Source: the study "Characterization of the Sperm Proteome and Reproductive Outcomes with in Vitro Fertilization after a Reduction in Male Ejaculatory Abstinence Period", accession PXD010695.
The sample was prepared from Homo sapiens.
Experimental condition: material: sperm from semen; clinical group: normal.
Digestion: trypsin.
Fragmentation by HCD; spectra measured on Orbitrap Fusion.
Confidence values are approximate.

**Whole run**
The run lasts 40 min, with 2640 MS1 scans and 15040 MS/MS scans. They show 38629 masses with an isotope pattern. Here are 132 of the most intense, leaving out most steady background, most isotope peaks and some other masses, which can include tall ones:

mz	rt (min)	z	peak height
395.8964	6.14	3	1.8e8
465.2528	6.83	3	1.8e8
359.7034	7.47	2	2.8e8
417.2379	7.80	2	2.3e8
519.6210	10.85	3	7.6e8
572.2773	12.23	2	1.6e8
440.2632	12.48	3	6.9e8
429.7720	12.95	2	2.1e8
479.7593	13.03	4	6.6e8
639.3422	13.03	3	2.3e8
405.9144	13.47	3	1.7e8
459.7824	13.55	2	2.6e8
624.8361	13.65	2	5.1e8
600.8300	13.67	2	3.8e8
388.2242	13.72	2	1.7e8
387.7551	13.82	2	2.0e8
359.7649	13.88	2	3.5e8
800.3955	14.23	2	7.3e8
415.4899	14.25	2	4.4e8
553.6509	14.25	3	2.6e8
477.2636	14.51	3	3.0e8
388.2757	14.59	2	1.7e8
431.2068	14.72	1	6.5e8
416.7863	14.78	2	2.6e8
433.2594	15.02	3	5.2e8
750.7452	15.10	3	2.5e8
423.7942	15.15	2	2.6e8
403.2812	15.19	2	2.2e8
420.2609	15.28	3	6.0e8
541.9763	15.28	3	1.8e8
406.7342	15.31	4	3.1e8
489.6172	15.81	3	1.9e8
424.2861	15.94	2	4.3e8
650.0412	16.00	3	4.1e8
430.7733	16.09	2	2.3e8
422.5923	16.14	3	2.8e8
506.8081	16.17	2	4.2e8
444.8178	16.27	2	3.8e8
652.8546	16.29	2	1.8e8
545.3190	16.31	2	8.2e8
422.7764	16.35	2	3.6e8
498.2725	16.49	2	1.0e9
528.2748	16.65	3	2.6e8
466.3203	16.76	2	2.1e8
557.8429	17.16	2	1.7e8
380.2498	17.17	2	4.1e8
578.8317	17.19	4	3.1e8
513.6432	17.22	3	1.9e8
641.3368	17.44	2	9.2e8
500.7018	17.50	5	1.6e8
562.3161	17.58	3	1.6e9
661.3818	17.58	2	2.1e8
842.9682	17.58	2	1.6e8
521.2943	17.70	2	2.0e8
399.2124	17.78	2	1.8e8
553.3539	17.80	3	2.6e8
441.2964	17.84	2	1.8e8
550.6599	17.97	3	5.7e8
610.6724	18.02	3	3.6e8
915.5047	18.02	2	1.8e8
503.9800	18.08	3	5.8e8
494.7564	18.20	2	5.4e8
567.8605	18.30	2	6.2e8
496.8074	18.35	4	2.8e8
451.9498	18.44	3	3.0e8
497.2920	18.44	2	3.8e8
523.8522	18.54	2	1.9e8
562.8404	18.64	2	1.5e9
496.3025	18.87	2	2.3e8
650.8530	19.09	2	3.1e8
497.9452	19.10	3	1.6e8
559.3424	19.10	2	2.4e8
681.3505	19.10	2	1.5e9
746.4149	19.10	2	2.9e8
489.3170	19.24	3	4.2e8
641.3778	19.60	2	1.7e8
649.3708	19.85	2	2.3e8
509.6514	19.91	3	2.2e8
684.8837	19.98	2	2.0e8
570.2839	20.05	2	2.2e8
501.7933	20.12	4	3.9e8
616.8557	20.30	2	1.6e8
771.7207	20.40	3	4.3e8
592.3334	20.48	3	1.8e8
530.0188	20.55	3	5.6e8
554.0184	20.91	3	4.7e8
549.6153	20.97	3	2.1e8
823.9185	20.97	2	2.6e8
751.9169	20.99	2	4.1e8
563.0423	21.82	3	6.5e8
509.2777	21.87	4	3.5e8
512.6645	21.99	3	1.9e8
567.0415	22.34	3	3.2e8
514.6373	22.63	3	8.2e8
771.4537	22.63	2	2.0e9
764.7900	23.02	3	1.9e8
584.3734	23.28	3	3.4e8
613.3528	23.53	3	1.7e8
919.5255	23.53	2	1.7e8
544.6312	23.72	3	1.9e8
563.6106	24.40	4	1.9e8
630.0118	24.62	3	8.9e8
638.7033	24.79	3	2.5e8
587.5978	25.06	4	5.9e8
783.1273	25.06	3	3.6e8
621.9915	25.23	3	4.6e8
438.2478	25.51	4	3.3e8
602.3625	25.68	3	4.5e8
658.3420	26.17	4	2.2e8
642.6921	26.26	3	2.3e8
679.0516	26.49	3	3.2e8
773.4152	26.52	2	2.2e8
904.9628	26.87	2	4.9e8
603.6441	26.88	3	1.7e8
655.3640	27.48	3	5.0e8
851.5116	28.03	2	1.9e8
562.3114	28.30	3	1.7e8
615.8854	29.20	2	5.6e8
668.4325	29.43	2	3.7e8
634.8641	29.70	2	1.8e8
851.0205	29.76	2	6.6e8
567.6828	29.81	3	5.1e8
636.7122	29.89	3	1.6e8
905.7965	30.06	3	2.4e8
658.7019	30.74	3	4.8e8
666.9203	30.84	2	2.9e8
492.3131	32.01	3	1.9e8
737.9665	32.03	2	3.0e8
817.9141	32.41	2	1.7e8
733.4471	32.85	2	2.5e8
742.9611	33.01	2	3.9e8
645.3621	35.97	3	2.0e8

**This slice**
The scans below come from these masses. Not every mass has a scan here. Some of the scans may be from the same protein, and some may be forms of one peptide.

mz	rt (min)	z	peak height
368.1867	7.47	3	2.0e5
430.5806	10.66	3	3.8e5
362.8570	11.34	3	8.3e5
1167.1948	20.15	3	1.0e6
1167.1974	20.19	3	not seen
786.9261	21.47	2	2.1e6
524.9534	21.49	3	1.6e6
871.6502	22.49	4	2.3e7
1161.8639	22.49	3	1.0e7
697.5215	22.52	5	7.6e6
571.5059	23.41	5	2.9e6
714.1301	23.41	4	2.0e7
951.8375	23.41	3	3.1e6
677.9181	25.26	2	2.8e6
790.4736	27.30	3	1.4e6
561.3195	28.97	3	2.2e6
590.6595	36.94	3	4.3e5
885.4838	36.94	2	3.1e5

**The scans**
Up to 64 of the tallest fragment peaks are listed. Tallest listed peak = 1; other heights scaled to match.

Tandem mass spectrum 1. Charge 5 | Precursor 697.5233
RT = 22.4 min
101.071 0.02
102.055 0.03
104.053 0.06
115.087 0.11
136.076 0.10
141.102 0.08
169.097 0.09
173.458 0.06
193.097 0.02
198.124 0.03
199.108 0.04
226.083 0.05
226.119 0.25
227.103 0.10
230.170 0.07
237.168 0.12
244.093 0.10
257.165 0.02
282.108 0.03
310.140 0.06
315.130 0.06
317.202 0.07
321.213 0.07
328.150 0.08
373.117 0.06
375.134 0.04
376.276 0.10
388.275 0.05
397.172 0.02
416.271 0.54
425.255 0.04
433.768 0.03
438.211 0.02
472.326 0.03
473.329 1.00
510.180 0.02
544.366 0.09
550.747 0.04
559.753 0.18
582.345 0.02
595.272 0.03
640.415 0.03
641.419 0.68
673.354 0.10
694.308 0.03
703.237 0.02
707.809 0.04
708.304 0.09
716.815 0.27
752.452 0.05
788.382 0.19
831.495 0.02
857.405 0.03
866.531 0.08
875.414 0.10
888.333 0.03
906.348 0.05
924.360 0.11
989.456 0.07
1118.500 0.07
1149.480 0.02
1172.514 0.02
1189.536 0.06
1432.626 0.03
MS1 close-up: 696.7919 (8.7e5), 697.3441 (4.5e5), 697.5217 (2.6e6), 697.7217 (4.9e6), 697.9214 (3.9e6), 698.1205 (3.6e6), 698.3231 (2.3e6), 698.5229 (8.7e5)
Matched peaks: 376.276 -> y1 | 473.329 -> y2 | 237.168 -> y2++ | 544.366 -> y3 | 641.419 -> y4 | 321.213 -> y4++ | 866.531 -> y6 | 433.768 -> y6++ | 317.202 -> b1 | 416.271 -> b2 | 673.354 -> b4 | 788.382 -> b5 | 875.414 -> b6 | 989.456 -> b7 | 1118.500 -> b8 | 1189.536 -> b9 | 1432.626 -> b11 | 752.452 -> y5-NH3 | 425.255 -> y6-NH3++ | 857.405 -> b6-H2O | 1172.514 -> b9-NH3 | 388.275 -> a2 | 141.102 -> PA-CO internal | 169.097 -> PA internal | 198.124 -> PQ-CO internal | 199.108 -> PE-CO internal | 226.083 -> NE-H2O internal | 226.119 -> PQ internal | 227.103 -> PE internal | 244.093 -> NE internal | 310.140 -> PET-H2O internal | 315.130 -> NEA internal | 328.150 -> PET internal | 373.117 -> PC(cam)D internal | 375.134 -> NEM internal | 703.237 -> PC(cam)DSNE internal | 101.071 -> imm(Q) | 102.055 -> imm(E) | 104.053 -> imm(M) | 136.076 -> imm(Y) | 230.170 -> cleaved tag
Sequences that fit:
* (tmt)-SVPC(cam)DSNEANEMMPETSSGYSDPQPAPK(tmt): high, 99%

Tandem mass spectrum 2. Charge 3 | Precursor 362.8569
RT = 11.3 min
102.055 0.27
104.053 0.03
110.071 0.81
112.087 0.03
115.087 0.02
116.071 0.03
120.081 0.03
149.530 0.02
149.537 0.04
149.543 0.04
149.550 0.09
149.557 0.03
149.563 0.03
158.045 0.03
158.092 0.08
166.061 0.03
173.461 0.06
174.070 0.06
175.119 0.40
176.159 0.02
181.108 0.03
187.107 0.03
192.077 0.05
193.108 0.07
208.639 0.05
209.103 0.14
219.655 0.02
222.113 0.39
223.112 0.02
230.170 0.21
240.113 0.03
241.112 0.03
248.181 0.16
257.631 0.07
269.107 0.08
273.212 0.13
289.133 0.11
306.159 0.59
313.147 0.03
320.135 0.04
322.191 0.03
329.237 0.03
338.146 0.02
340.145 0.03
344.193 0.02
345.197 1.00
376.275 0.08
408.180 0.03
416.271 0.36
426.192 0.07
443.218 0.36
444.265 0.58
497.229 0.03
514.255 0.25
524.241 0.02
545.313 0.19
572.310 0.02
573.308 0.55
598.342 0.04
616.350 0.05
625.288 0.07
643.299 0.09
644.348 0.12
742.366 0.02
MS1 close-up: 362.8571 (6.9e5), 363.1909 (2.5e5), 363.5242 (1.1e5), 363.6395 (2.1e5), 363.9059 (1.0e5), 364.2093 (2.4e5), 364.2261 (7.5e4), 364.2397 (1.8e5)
Matched peaks: 175.119 -> y1 | 306.159 -> y2 | 443.218 -> y3 | 222.113 -> y3++ | 514.255 -> y4 | 257.631 -> y4++ | 643.299 -> y5 | 742.366 -> y6 | 345.197 -> b1 | 444.265 -> b2 | 573.308 -> b3 | 644.348 -> b4 | 158.092 -> y1-NH3 | 289.133 -> y2-NH3 | 426.192 -> y3-NH3 | 497.229 -> y4-NH3 | 625.288 -> y5-H2O | 313.147 -> y5-H2O++ | 416.271 -> a2 | 545.313 -> a3 | 616.350 -> a4 | 181.108 -> AH-CO internal | 209.103 -> AH internal | 241.112 -> HM-CO internal | 269.107 -> HM internal | 320.135 -> EAH-H2O internal | 338.146 -> EAH internal | 340.145 -> AHM internal | 102.055 -> imm(E) | 104.053 -> imm(M) | 110.071 -> imm(H) | 112.087 -> imm(R-NH3) | 230.170 -> cleaved tag
Sequences that fit:
* (tmt)-DVEAHMR: high, 99%

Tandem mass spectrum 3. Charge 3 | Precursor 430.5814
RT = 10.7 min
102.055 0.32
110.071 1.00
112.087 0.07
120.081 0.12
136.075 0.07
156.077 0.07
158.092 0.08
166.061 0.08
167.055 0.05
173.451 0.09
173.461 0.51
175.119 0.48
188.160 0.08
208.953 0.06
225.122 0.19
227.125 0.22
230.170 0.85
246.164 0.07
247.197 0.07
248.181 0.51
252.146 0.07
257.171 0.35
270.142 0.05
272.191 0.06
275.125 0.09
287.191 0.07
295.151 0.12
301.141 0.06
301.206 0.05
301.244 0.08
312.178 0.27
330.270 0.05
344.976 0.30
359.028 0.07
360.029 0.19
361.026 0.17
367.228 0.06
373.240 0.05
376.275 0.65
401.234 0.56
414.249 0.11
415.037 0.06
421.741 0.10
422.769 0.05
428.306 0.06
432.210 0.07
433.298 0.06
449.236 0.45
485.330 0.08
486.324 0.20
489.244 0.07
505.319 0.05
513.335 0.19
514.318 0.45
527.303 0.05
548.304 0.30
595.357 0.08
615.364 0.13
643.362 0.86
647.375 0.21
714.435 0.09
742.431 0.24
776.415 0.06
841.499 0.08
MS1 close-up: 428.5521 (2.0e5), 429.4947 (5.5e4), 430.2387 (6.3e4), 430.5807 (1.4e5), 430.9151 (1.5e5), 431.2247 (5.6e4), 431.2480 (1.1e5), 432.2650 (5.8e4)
Matched peaks: 175.119 -> y1 | 312.178 -> y2 | 449.236 -> y3 | 225.122 -> y3++ | 548.304 -> y4 | 647.375 -> y5 | 776.415 -> y6 | 287.191 -> b1 | 401.234 -> b2 | 514.318 -> b3 | 643.362 -> b4 | 742.431 -> b5 | 841.499 -> b6 | 158.092 -> y1-NH3 | 295.151 -> y2-NH3 | 432.210 -> y3-NH3 | 373.240 -> a2 | 486.324 -> a3 | 615.364 -> a4 | 714.435 -> a5 | 275.125 -> HH internal | 102.055 -> imm(E) | 110.071 -> imm(H) | 112.087 -> imm(R-NH3) | 230.170 -> cleaved tag
Sequences that fit:
* (tmt)-GNLEVVHHR: high, 99%

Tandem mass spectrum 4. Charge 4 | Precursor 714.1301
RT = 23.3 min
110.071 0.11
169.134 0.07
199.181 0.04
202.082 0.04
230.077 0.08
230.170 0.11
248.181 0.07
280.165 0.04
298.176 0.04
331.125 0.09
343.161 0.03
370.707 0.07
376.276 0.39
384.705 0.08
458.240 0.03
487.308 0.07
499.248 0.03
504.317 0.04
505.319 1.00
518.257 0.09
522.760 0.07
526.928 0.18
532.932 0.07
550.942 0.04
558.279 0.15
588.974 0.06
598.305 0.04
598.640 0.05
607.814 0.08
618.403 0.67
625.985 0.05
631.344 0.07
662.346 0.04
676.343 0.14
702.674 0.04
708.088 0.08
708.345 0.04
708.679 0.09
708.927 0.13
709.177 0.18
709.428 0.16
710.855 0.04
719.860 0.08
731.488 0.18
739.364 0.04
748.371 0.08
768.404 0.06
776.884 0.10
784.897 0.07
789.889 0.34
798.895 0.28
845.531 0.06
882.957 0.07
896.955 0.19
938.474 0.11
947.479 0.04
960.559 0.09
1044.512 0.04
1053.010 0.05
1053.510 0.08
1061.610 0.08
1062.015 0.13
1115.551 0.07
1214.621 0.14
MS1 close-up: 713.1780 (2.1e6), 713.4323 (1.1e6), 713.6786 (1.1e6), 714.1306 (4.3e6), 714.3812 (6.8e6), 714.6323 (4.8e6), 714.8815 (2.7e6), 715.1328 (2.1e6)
Matched peaks: 376.276 -> y1 | 505.319 -> y2 | 618.403 -> y3 | 731.488 -> y4 | 845.531 -> y5 | 960.559 -> y6 | 1061.610 -> y7 | 631.344 -> b3 | 768.404 -> b4 | 384.705 -> b4++ | 458.240 -> b5++ | 1044.512 -> b6 | 522.760 -> b6++ | 1115.551 -> b7 | 558.279 -> b7++ | 1214.621 -> b8 | 607.814 -> b8++ | 676.343 -> b9++ | 719.860 -> b10++ | 748.371 -> b11++ | 499.248 -> b11+++ | 798.895 -> b12++ | 532.932 -> b12+++ | 896.955 -> b14++ | 598.305 -> b14+++ | 947.479 -> b15++ | 1062.015 -> b17++ | 708.345 -> b17+++ | 487.308 -> y2-H2O | 710.855 -> b10-H2O++ | 739.364 -> b11-H2O++ | 789.889 -> b12-H2O++ | 938.474 -> b15-H2O++ | 1053.010 -> b17-H2O++ | 1053.510 -> b17-NH3++ | 202.082 -> N(deam)N-CO internal | 230.077 -> N(deam)N internal | 280.165 -> TPV-H2O internal | 298.176 -> TPV internal | 331.125 -> TN(deam)N internal | 343.161 -> N(deam)NL internal | 110.071 -> imm(H) | 230.170 -> cleaved tag | 598.640 -> b14+++ iso1 | 708.679 -> b17+++ iso1
Sequences that fit:
* (tmt)-LC(cam)QHFEAVHSGTPVTN(deam)NLLEK(tmt): medium, 80%
* (tmt)-LC(cam)QHFEAVHSGTPVTNN(deam)LLEK(tmt): very low, 15%
The peaks do not settle the modification site.

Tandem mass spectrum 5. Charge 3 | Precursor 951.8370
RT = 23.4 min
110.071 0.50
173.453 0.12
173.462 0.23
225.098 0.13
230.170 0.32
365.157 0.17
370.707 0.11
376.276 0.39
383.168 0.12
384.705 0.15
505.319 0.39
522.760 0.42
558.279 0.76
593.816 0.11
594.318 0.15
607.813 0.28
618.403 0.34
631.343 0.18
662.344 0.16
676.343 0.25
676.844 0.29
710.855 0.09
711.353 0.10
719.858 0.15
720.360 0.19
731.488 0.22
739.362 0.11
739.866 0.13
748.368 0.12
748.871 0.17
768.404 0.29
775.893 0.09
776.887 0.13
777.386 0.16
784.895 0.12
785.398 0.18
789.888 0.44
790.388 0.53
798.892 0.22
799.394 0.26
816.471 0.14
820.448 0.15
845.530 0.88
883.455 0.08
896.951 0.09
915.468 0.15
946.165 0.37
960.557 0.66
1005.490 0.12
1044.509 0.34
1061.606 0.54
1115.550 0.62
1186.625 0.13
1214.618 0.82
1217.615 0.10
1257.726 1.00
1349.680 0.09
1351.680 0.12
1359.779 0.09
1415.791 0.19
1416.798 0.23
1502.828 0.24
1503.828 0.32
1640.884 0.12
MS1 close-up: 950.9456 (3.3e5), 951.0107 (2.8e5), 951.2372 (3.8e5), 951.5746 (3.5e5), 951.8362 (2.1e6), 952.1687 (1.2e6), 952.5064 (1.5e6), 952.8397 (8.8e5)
Matched peaks: 376.276 -> y1 | 505.319 -> y2 | 618.403 -> y3 | 731.488 -> y4 | 845.530 -> y5 | 960.557 -> y6 | 1061.606 -> y7 | 1257.726 -> y9 | 1415.791 -> y11 | 1502.828 -> y12 | 820.448 -> y13++ | 631.343 -> b3 | 768.404 -> b4 | 384.705 -> b4++ | 915.468 -> b5 | 1044.509 -> b6 | 522.760 -> b6++ | 1115.550 -> b7 | 558.279 -> b7++ | 1214.618 -> b8 | 607.813 -> b8++ | 1351.680 -> b9 | 676.343 -> b9++ | 719.858 -> b10++ | 748.368 -> b11++ | 798.892 -> b12++ | 896.951 -> b14++ | 710.855 -> b10-H2O++ | 739.362 -> b11-H2O++ | 789.888 -> b12-H2O++ | 1186.625 -> a8 | 946.165 -> prec-NH3+++ | 225.098 -> HS internal | 383.168 -> HSGT internal | 110.071 -> imm(H) | 230.170 -> cleaved tag | 676.844 -> b9++ iso1 | 711.353 -> b10-H2O++ iso1 | 720.360 -> b10++ iso1 | 739.866 -> b11-H2O++ iso1 | 748.871 -> b11++ iso1 | 790.388 -> b12-H2O++ iso1 | 799.394 -> b12++ iso1 | 1416.798 -> y11 iso1 | 1503.828 -> y12 iso1
Sequences that fit:
* (tmt)-LC(cam)QHFEAVHSGTPVTN(deam)NLLEK(tmt): fairly high, 95%

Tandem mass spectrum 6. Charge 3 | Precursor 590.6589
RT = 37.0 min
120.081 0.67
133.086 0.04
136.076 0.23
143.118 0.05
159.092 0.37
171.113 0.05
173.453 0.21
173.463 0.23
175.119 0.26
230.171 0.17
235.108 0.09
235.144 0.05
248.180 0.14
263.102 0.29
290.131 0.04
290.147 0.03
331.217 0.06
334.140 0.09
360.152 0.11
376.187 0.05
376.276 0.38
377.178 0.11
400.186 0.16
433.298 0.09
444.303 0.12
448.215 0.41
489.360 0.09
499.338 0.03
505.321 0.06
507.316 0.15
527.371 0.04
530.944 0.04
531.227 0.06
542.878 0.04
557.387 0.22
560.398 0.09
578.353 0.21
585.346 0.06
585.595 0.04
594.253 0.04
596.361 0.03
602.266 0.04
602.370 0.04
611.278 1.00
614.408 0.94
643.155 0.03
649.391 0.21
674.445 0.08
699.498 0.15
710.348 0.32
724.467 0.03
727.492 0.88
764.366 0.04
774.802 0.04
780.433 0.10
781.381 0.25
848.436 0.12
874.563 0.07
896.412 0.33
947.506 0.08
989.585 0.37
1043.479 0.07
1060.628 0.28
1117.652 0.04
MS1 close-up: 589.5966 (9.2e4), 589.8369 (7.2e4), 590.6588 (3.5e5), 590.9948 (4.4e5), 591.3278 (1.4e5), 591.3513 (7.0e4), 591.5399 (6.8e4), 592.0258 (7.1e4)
Matched peaks: 175.119 -> y1 | 290.147 -> y2 | 377.178 -> y3 | 448.215 -> y4 | 611.278 -> y5 | 710.348 -> y6 | 781.381 -> y7 | 896.412 -> y8 | 1043.479 -> y9 | 331.217 -> b1 | 444.303 -> b2 | 557.387 -> b3 | 614.408 -> b4 | 727.492 -> b5 | 874.563 -> b6 | 989.585 -> b7 | 1060.628 -> b8 | 360.152 -> y3-NH3 | 594.253 -> y5-NH3 | 764.366 -> y7-NH3 | 699.498 -> a5 | 143.118 -> LG-CO internal | 171.113 -> LG internal | 235.108 -> YA internal | 263.102 -> FD internal | 334.140 -> FDA internal | 376.187 -> LFD internal | 120.081 -> imm(F) | 136.076 -> imm(Y) | 230.171 -> cleaved tag
Sequences that fit:
* (tmt)-TLLGLFDAVYASDR: high, 99%

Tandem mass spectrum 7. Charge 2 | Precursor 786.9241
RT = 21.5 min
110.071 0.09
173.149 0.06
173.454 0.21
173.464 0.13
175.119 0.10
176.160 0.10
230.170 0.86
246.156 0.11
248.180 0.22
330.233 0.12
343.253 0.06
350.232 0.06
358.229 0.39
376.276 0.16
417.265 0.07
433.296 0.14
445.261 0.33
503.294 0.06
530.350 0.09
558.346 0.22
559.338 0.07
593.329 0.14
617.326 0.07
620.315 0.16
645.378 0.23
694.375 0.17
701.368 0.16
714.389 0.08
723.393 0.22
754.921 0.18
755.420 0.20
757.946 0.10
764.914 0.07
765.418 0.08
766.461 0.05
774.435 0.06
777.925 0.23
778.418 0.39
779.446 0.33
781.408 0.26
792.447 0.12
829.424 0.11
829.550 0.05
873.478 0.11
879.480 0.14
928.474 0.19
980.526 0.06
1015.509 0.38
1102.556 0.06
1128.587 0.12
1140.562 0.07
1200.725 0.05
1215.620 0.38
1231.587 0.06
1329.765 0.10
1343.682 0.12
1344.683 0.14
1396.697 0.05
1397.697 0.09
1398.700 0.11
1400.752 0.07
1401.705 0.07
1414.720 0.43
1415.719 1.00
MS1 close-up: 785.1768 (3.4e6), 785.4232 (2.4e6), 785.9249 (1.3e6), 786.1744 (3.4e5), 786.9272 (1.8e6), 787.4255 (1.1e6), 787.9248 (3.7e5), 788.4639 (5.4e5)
Matched peaks: 376.276 -> y1 | 433.296 -> y2 | 593.329 -> y3 | 694.375 -> y4 | 781.408 -> y5 | 928.474 -> y6 | 1015.509 -> y7 | 1128.587 -> y8 | 1215.620 -> y9 | 358.229 -> b1 | 445.261 -> b2 | 558.346 -> b3 | 645.378 -> b4 | 792.447 -> b5 | 879.480 -> b6 | 980.526 -> b7 | 1140.562 -> b8 | 774.435 -> b5-H2O | 330.233 -> a1 | 417.265 -> a2 | 530.350 -> a3 | 777.925 -> prec-H2O++ | 778.418 -> prec-NH3++ | 230.170 -> cleaved tag
Sequences that fit:
* (tmt)-QSLSFSTC(cam)GK(tmt): high, 99%

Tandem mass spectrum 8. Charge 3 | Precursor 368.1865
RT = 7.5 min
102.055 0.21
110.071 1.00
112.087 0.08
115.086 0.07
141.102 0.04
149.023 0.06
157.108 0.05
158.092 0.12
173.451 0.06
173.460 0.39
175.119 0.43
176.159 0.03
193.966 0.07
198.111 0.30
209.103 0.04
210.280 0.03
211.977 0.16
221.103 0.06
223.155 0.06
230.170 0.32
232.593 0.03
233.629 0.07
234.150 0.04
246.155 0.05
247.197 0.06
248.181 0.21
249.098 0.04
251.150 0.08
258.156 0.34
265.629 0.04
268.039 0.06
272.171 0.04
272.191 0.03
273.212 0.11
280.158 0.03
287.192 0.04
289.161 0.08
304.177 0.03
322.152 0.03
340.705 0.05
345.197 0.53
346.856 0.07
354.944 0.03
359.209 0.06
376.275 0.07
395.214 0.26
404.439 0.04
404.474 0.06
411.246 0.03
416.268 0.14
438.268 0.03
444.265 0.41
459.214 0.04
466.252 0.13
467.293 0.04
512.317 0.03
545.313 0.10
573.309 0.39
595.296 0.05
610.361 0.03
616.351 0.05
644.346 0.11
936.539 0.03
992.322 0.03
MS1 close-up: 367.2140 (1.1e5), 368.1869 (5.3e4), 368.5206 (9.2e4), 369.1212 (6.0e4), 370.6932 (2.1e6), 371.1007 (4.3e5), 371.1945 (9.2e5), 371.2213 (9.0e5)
Relative to scan 2, this peptide measures about 15.99 Da heavier. The peaks in common include that scan's b1, b2, b3, b4 and y1. Shifted by that mass, divided by the ion's charge: that scan's y2 to 322.152, y3 to 459.214, y4++ to 265.629.
Matched peaks: 175.119 -> y1 | 322.152 -> y2 | 459.214 -> y3 | 265.629 -> y4++ | 345.197 -> b1 | 444.265 -> b2 | 573.309 -> b3 | 644.346 -> b4 | 157.108 -> y1-H2O | 158.092 -> y1-NH3 | 258.156 -> y2-CH4SO | 395.214 -> y3-CH4SO | 466.252 -> y4-CH4SO | 233.629 -> y4-CH4SO++ | 595.296 -> y5-CH4SO | 416.268 -> a2 | 545.313 -> a3 | 616.351 -> a4 | 346.856 -> prec-CH4SO+++ | 209.103 -> AH internal | 102.055 -> imm(E) | 110.071 -> imm(H) | 112.087 -> imm(R-NH3) | 230.170 -> cleaved tag
Sequences that fit:
* (tmt)-DVEAHM(ox)R: fairly high, 90%

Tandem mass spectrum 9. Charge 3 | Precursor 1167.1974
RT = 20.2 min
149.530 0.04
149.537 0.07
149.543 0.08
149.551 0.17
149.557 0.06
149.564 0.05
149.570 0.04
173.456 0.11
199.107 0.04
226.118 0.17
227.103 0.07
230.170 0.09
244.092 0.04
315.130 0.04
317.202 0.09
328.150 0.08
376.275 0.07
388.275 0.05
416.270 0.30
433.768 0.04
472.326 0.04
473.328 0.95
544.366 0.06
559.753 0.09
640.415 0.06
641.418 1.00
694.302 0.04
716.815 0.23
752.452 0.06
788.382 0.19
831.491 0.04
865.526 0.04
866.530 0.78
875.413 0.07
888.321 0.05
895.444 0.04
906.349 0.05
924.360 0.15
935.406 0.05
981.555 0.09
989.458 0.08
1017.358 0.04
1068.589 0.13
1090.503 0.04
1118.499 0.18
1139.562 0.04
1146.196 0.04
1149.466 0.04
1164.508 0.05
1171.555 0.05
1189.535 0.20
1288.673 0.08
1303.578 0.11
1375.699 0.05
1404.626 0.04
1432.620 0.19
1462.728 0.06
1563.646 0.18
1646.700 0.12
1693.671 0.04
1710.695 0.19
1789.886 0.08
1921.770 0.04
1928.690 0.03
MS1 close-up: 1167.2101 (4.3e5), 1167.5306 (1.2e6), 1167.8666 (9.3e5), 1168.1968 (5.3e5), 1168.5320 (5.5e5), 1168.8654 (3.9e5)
Relative to scan 1, this peptide measures about 15.99 Da heavier. The peaks in common include scan 1's b9, b11, y1, y2, y3, y4, y6 and y6++.
Matched peaks: 376.275 -> y1 | 473.328 -> y2 | 544.366 -> y3 | 641.418 -> y4 | 866.530 -> y6 | 433.768 -> y6++ | 981.555 -> y7 | 1068.589 -> y8 | 1288.673 -> y10 | 1375.699 -> y11 | 1462.728 -> y12 | 1789.886 -> y15 | 895.444 -> y15++ | 317.202 -> b1 | 416.270 -> b2 | 788.382 -> b5 | 875.413 -> b6 | 989.458 -> b7 | 1118.499 -> b8 | 1189.535 -> b9 | 1303.578 -> b10 | 1432.620 -> b11 | 1710.695 -> b13 | 752.452 -> y5-NH3 | 1646.700 -> b13-CH4SO | 1693.671 -> b13-NH3 | 388.275 -> a2 | 1090.503 -> a8 | 1404.626 -> a11 | 199.107 -> PE-CO internal | 226.118 -> PQ internal | 227.103 -> PE internal | 244.092 -> NE internal | 315.130 -> NEA internal | 328.150 -> PET internal | 230.170 -> cleaved tag
Sequences that fit:
* (tmt)-SVPC(cam)DSNEANEMM(ox)PETSSGYSDPQPAPK(tmt): fairly high, 90%
* (tmt)-SVPC(cam)DSNEANEM(ox)MPETSSGYSDPQPAPK(tmt): very low, 10%
The peaks do not settle the modification site.

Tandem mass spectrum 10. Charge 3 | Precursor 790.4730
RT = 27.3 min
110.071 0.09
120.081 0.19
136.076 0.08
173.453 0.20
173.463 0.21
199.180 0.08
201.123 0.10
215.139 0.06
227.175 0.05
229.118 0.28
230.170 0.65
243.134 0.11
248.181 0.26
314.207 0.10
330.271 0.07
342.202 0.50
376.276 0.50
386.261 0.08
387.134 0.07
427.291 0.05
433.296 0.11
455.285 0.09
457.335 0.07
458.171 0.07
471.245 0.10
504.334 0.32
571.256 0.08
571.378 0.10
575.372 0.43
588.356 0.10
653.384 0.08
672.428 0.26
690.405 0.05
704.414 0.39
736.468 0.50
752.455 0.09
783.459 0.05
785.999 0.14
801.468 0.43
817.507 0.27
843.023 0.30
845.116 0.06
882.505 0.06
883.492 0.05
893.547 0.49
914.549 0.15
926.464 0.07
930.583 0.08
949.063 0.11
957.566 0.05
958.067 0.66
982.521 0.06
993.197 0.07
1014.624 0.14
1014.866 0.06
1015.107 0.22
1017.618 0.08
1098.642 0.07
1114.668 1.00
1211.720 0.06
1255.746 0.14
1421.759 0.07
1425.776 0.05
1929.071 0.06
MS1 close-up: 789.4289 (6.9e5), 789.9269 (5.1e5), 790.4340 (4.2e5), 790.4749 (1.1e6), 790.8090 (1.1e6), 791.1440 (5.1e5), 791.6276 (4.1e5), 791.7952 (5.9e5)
Matched peaks: 376.276 -> y1 | 504.334 -> y2 | 575.372 -> y3 | 704.414 -> y4 | 930.583 -> y6 | 1017.618 -> y7 | 1114.668 -> y8 | 736.468 -> y9++ | 785.999 -> y10++ | 843.023 -> y11++ | 893.547 -> y12++ | 958.067 -> y13++ | 229.118 -> b2 | 342.202 -> b3 | 455.285 -> b4 | 1255.746 -> b9 | 949.063 -> y13-H2O++ | 201.123 -> a2 | 314.207 -> a3 | 427.291 -> a4 | 199.180 -> II-CO internal | 215.139 -> IE-CO internal | 227.175 -> II internal | 243.134 -> IE internal | 457.335 -> VK(tmt) internal | 471.245 -> DIIE internal | 571.378 -> NVK(tmt) internal | 672.428 -> TNVK(tmt) internal | 230.170 -> cleaved tag
Sequences that fit:
* LDIIETNVK(tmt)PSILEAQK(tmt): high, 99%

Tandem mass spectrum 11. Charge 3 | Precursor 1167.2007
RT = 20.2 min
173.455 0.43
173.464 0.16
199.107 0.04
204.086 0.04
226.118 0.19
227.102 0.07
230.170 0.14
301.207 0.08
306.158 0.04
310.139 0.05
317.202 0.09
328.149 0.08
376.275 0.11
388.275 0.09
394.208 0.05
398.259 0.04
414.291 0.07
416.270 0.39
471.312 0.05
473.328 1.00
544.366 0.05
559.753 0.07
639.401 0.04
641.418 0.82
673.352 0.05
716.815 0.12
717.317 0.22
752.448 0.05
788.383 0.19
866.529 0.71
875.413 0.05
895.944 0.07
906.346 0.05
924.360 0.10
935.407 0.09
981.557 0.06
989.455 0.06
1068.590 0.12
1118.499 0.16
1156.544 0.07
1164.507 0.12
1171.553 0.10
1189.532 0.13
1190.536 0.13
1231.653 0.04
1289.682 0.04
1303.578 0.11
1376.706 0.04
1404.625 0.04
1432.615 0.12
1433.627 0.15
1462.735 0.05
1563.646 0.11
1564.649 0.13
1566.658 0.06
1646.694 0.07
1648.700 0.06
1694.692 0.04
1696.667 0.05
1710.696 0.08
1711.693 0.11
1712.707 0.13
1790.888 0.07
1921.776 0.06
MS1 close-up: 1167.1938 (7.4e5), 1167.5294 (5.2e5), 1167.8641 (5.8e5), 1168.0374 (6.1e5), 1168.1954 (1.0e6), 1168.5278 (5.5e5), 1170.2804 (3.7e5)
The same precursor as scan 9 and at about the same time. Recurring here: scan 9's y1, y2, y3, y4, y6, y7, y8 and y12.
Matched peaks: 376.275 -> y1 | 473.328 -> y2 | 544.366 -> y3 | 641.418 -> y4 | 866.529 -> y6 | 981.557 -> y7 | 1068.590 -> y8 | 1231.653 -> y9 | 1462.735 -> y12 | 317.202 -> b1 | 416.270 -> b2 | 673.352 -> b4 | 788.383 -> b5 | 875.413 -> b6 | 989.455 -> b7 | 1118.499 -> b8 | 1189.532 -> b9 | 1303.578 -> b10 | 1432.615 -> b11 | 1710.696 -> b13 | 752.448 -> y5-NH3 | 398.259 -> b2-H2O | 1646.694 -> b13-CH4SO | 388.275 -> a2 | 1404.625 -> a11 | 199.107 -> PE-CO internal | 226.118 -> PQ internal | 227.102 -> PE internal | 310.139 -> PET-H2O internal | 328.149 -> PET internal | 394.208 -> PQPA internal | 230.170 -> cleaved tag | 1190.536 -> b9 iso1 | 1433.627 -> b11 iso1 | 1711.693 -> b13 iso1 | 1712.707 -> b13 iso2
Sequences that fit:
* (tmt)-SVPC(cam)DSNEANEMM(ox)PETSSGYSDPQPAPK(tmt): fairly high, 85%
* (tmt)-SVPC(cam)DSNEANEM(ox)MPETSSGYSDPQPAPK(tmt): very low, 15%
The peaks do not settle the modification site.

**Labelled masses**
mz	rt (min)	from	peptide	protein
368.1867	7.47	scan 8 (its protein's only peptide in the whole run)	(tmt)-DVEAHM(ox)R	PDZRN3 (rests on one peptide)
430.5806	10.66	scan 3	(tmt)-GNLEVVHHR	ELP1
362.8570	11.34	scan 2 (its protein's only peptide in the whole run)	(tmt)-DVEAHMR	PDZRN3 (rests on one peptide)
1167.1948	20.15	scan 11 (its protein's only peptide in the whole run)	(tmt)-SVPC(cam)DSNEANEMM(ox)PETSSGYSDPQPAPK(tmt) (site uncertain)	SPANXC (or a close relative) (rests on one peptide)
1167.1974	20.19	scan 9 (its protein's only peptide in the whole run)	(tmt)-SVPC(cam)DSNEANEMM(ox)PETSSGYSDPQPAPK(tmt) (site uncertain)	SPANXC (or a close relative) (rests on one peptide)
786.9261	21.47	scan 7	(tmt)-QSLSFSTC(cam)GK(tmt)	ELP1
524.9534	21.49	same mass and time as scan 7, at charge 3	(tmt)-QSLSFSTC(cam)GK(tmt)	ELP1
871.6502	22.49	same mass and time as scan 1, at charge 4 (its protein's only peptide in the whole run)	(tmt)-SVPC(cam)DSNEANEMMPETSSGYSDPQPAPK(tmt)	SPANXC (or a close relative) (rests on one peptide)
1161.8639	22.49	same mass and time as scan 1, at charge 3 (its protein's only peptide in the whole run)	(tmt)-SVPC(cam)DSNEANEMMPETSSGYSDPQPAPK(tmt)	SPANXC (or a close relative) (rests on one peptide)
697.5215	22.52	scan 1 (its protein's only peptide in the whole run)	(tmt)-SVPC(cam)DSNEANEMMPETSSGYSDPQPAPK(tmt)	SPANXC (or a close relative) (rests on one peptide)
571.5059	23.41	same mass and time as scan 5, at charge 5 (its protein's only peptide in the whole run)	(tmt)-LC(cam)QHFEAVHSGTPVTN(deam)NLLEK(tmt)	SPACA9 (rests on one peptide)
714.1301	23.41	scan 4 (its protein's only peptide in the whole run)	(tmt)-LC(cam)QHFEAVHSGTPVTN(deam)NLLEK(tmt) (site uncertain)	SPACA9 (rests on one peptide)
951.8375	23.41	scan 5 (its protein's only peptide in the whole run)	(tmt)-LC(cam)QHFEAVHSGTPVTN(deam)NLLEK(tmt)	SPACA9 (rests on one peptide)
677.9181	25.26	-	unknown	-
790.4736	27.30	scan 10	LDIIETNVK(tmt)PSILEAQK(tmt)	ELP1
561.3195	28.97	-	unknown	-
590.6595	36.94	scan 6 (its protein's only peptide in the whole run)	(tmt)-TLLGLFDAVYASDR	ECI2 (rests on one peptide)
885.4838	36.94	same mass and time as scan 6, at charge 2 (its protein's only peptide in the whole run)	(tmt)-TLLGLFDAVYASDR	ECI2 (rests on one peptide)

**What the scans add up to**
- Scans 3, 7 and 10: 3 peptides of Elongator complex protein 1 (ELP1, O95163). These scans cover residues 334-343, 714-722 and 1102-1118 of its 1332 residues.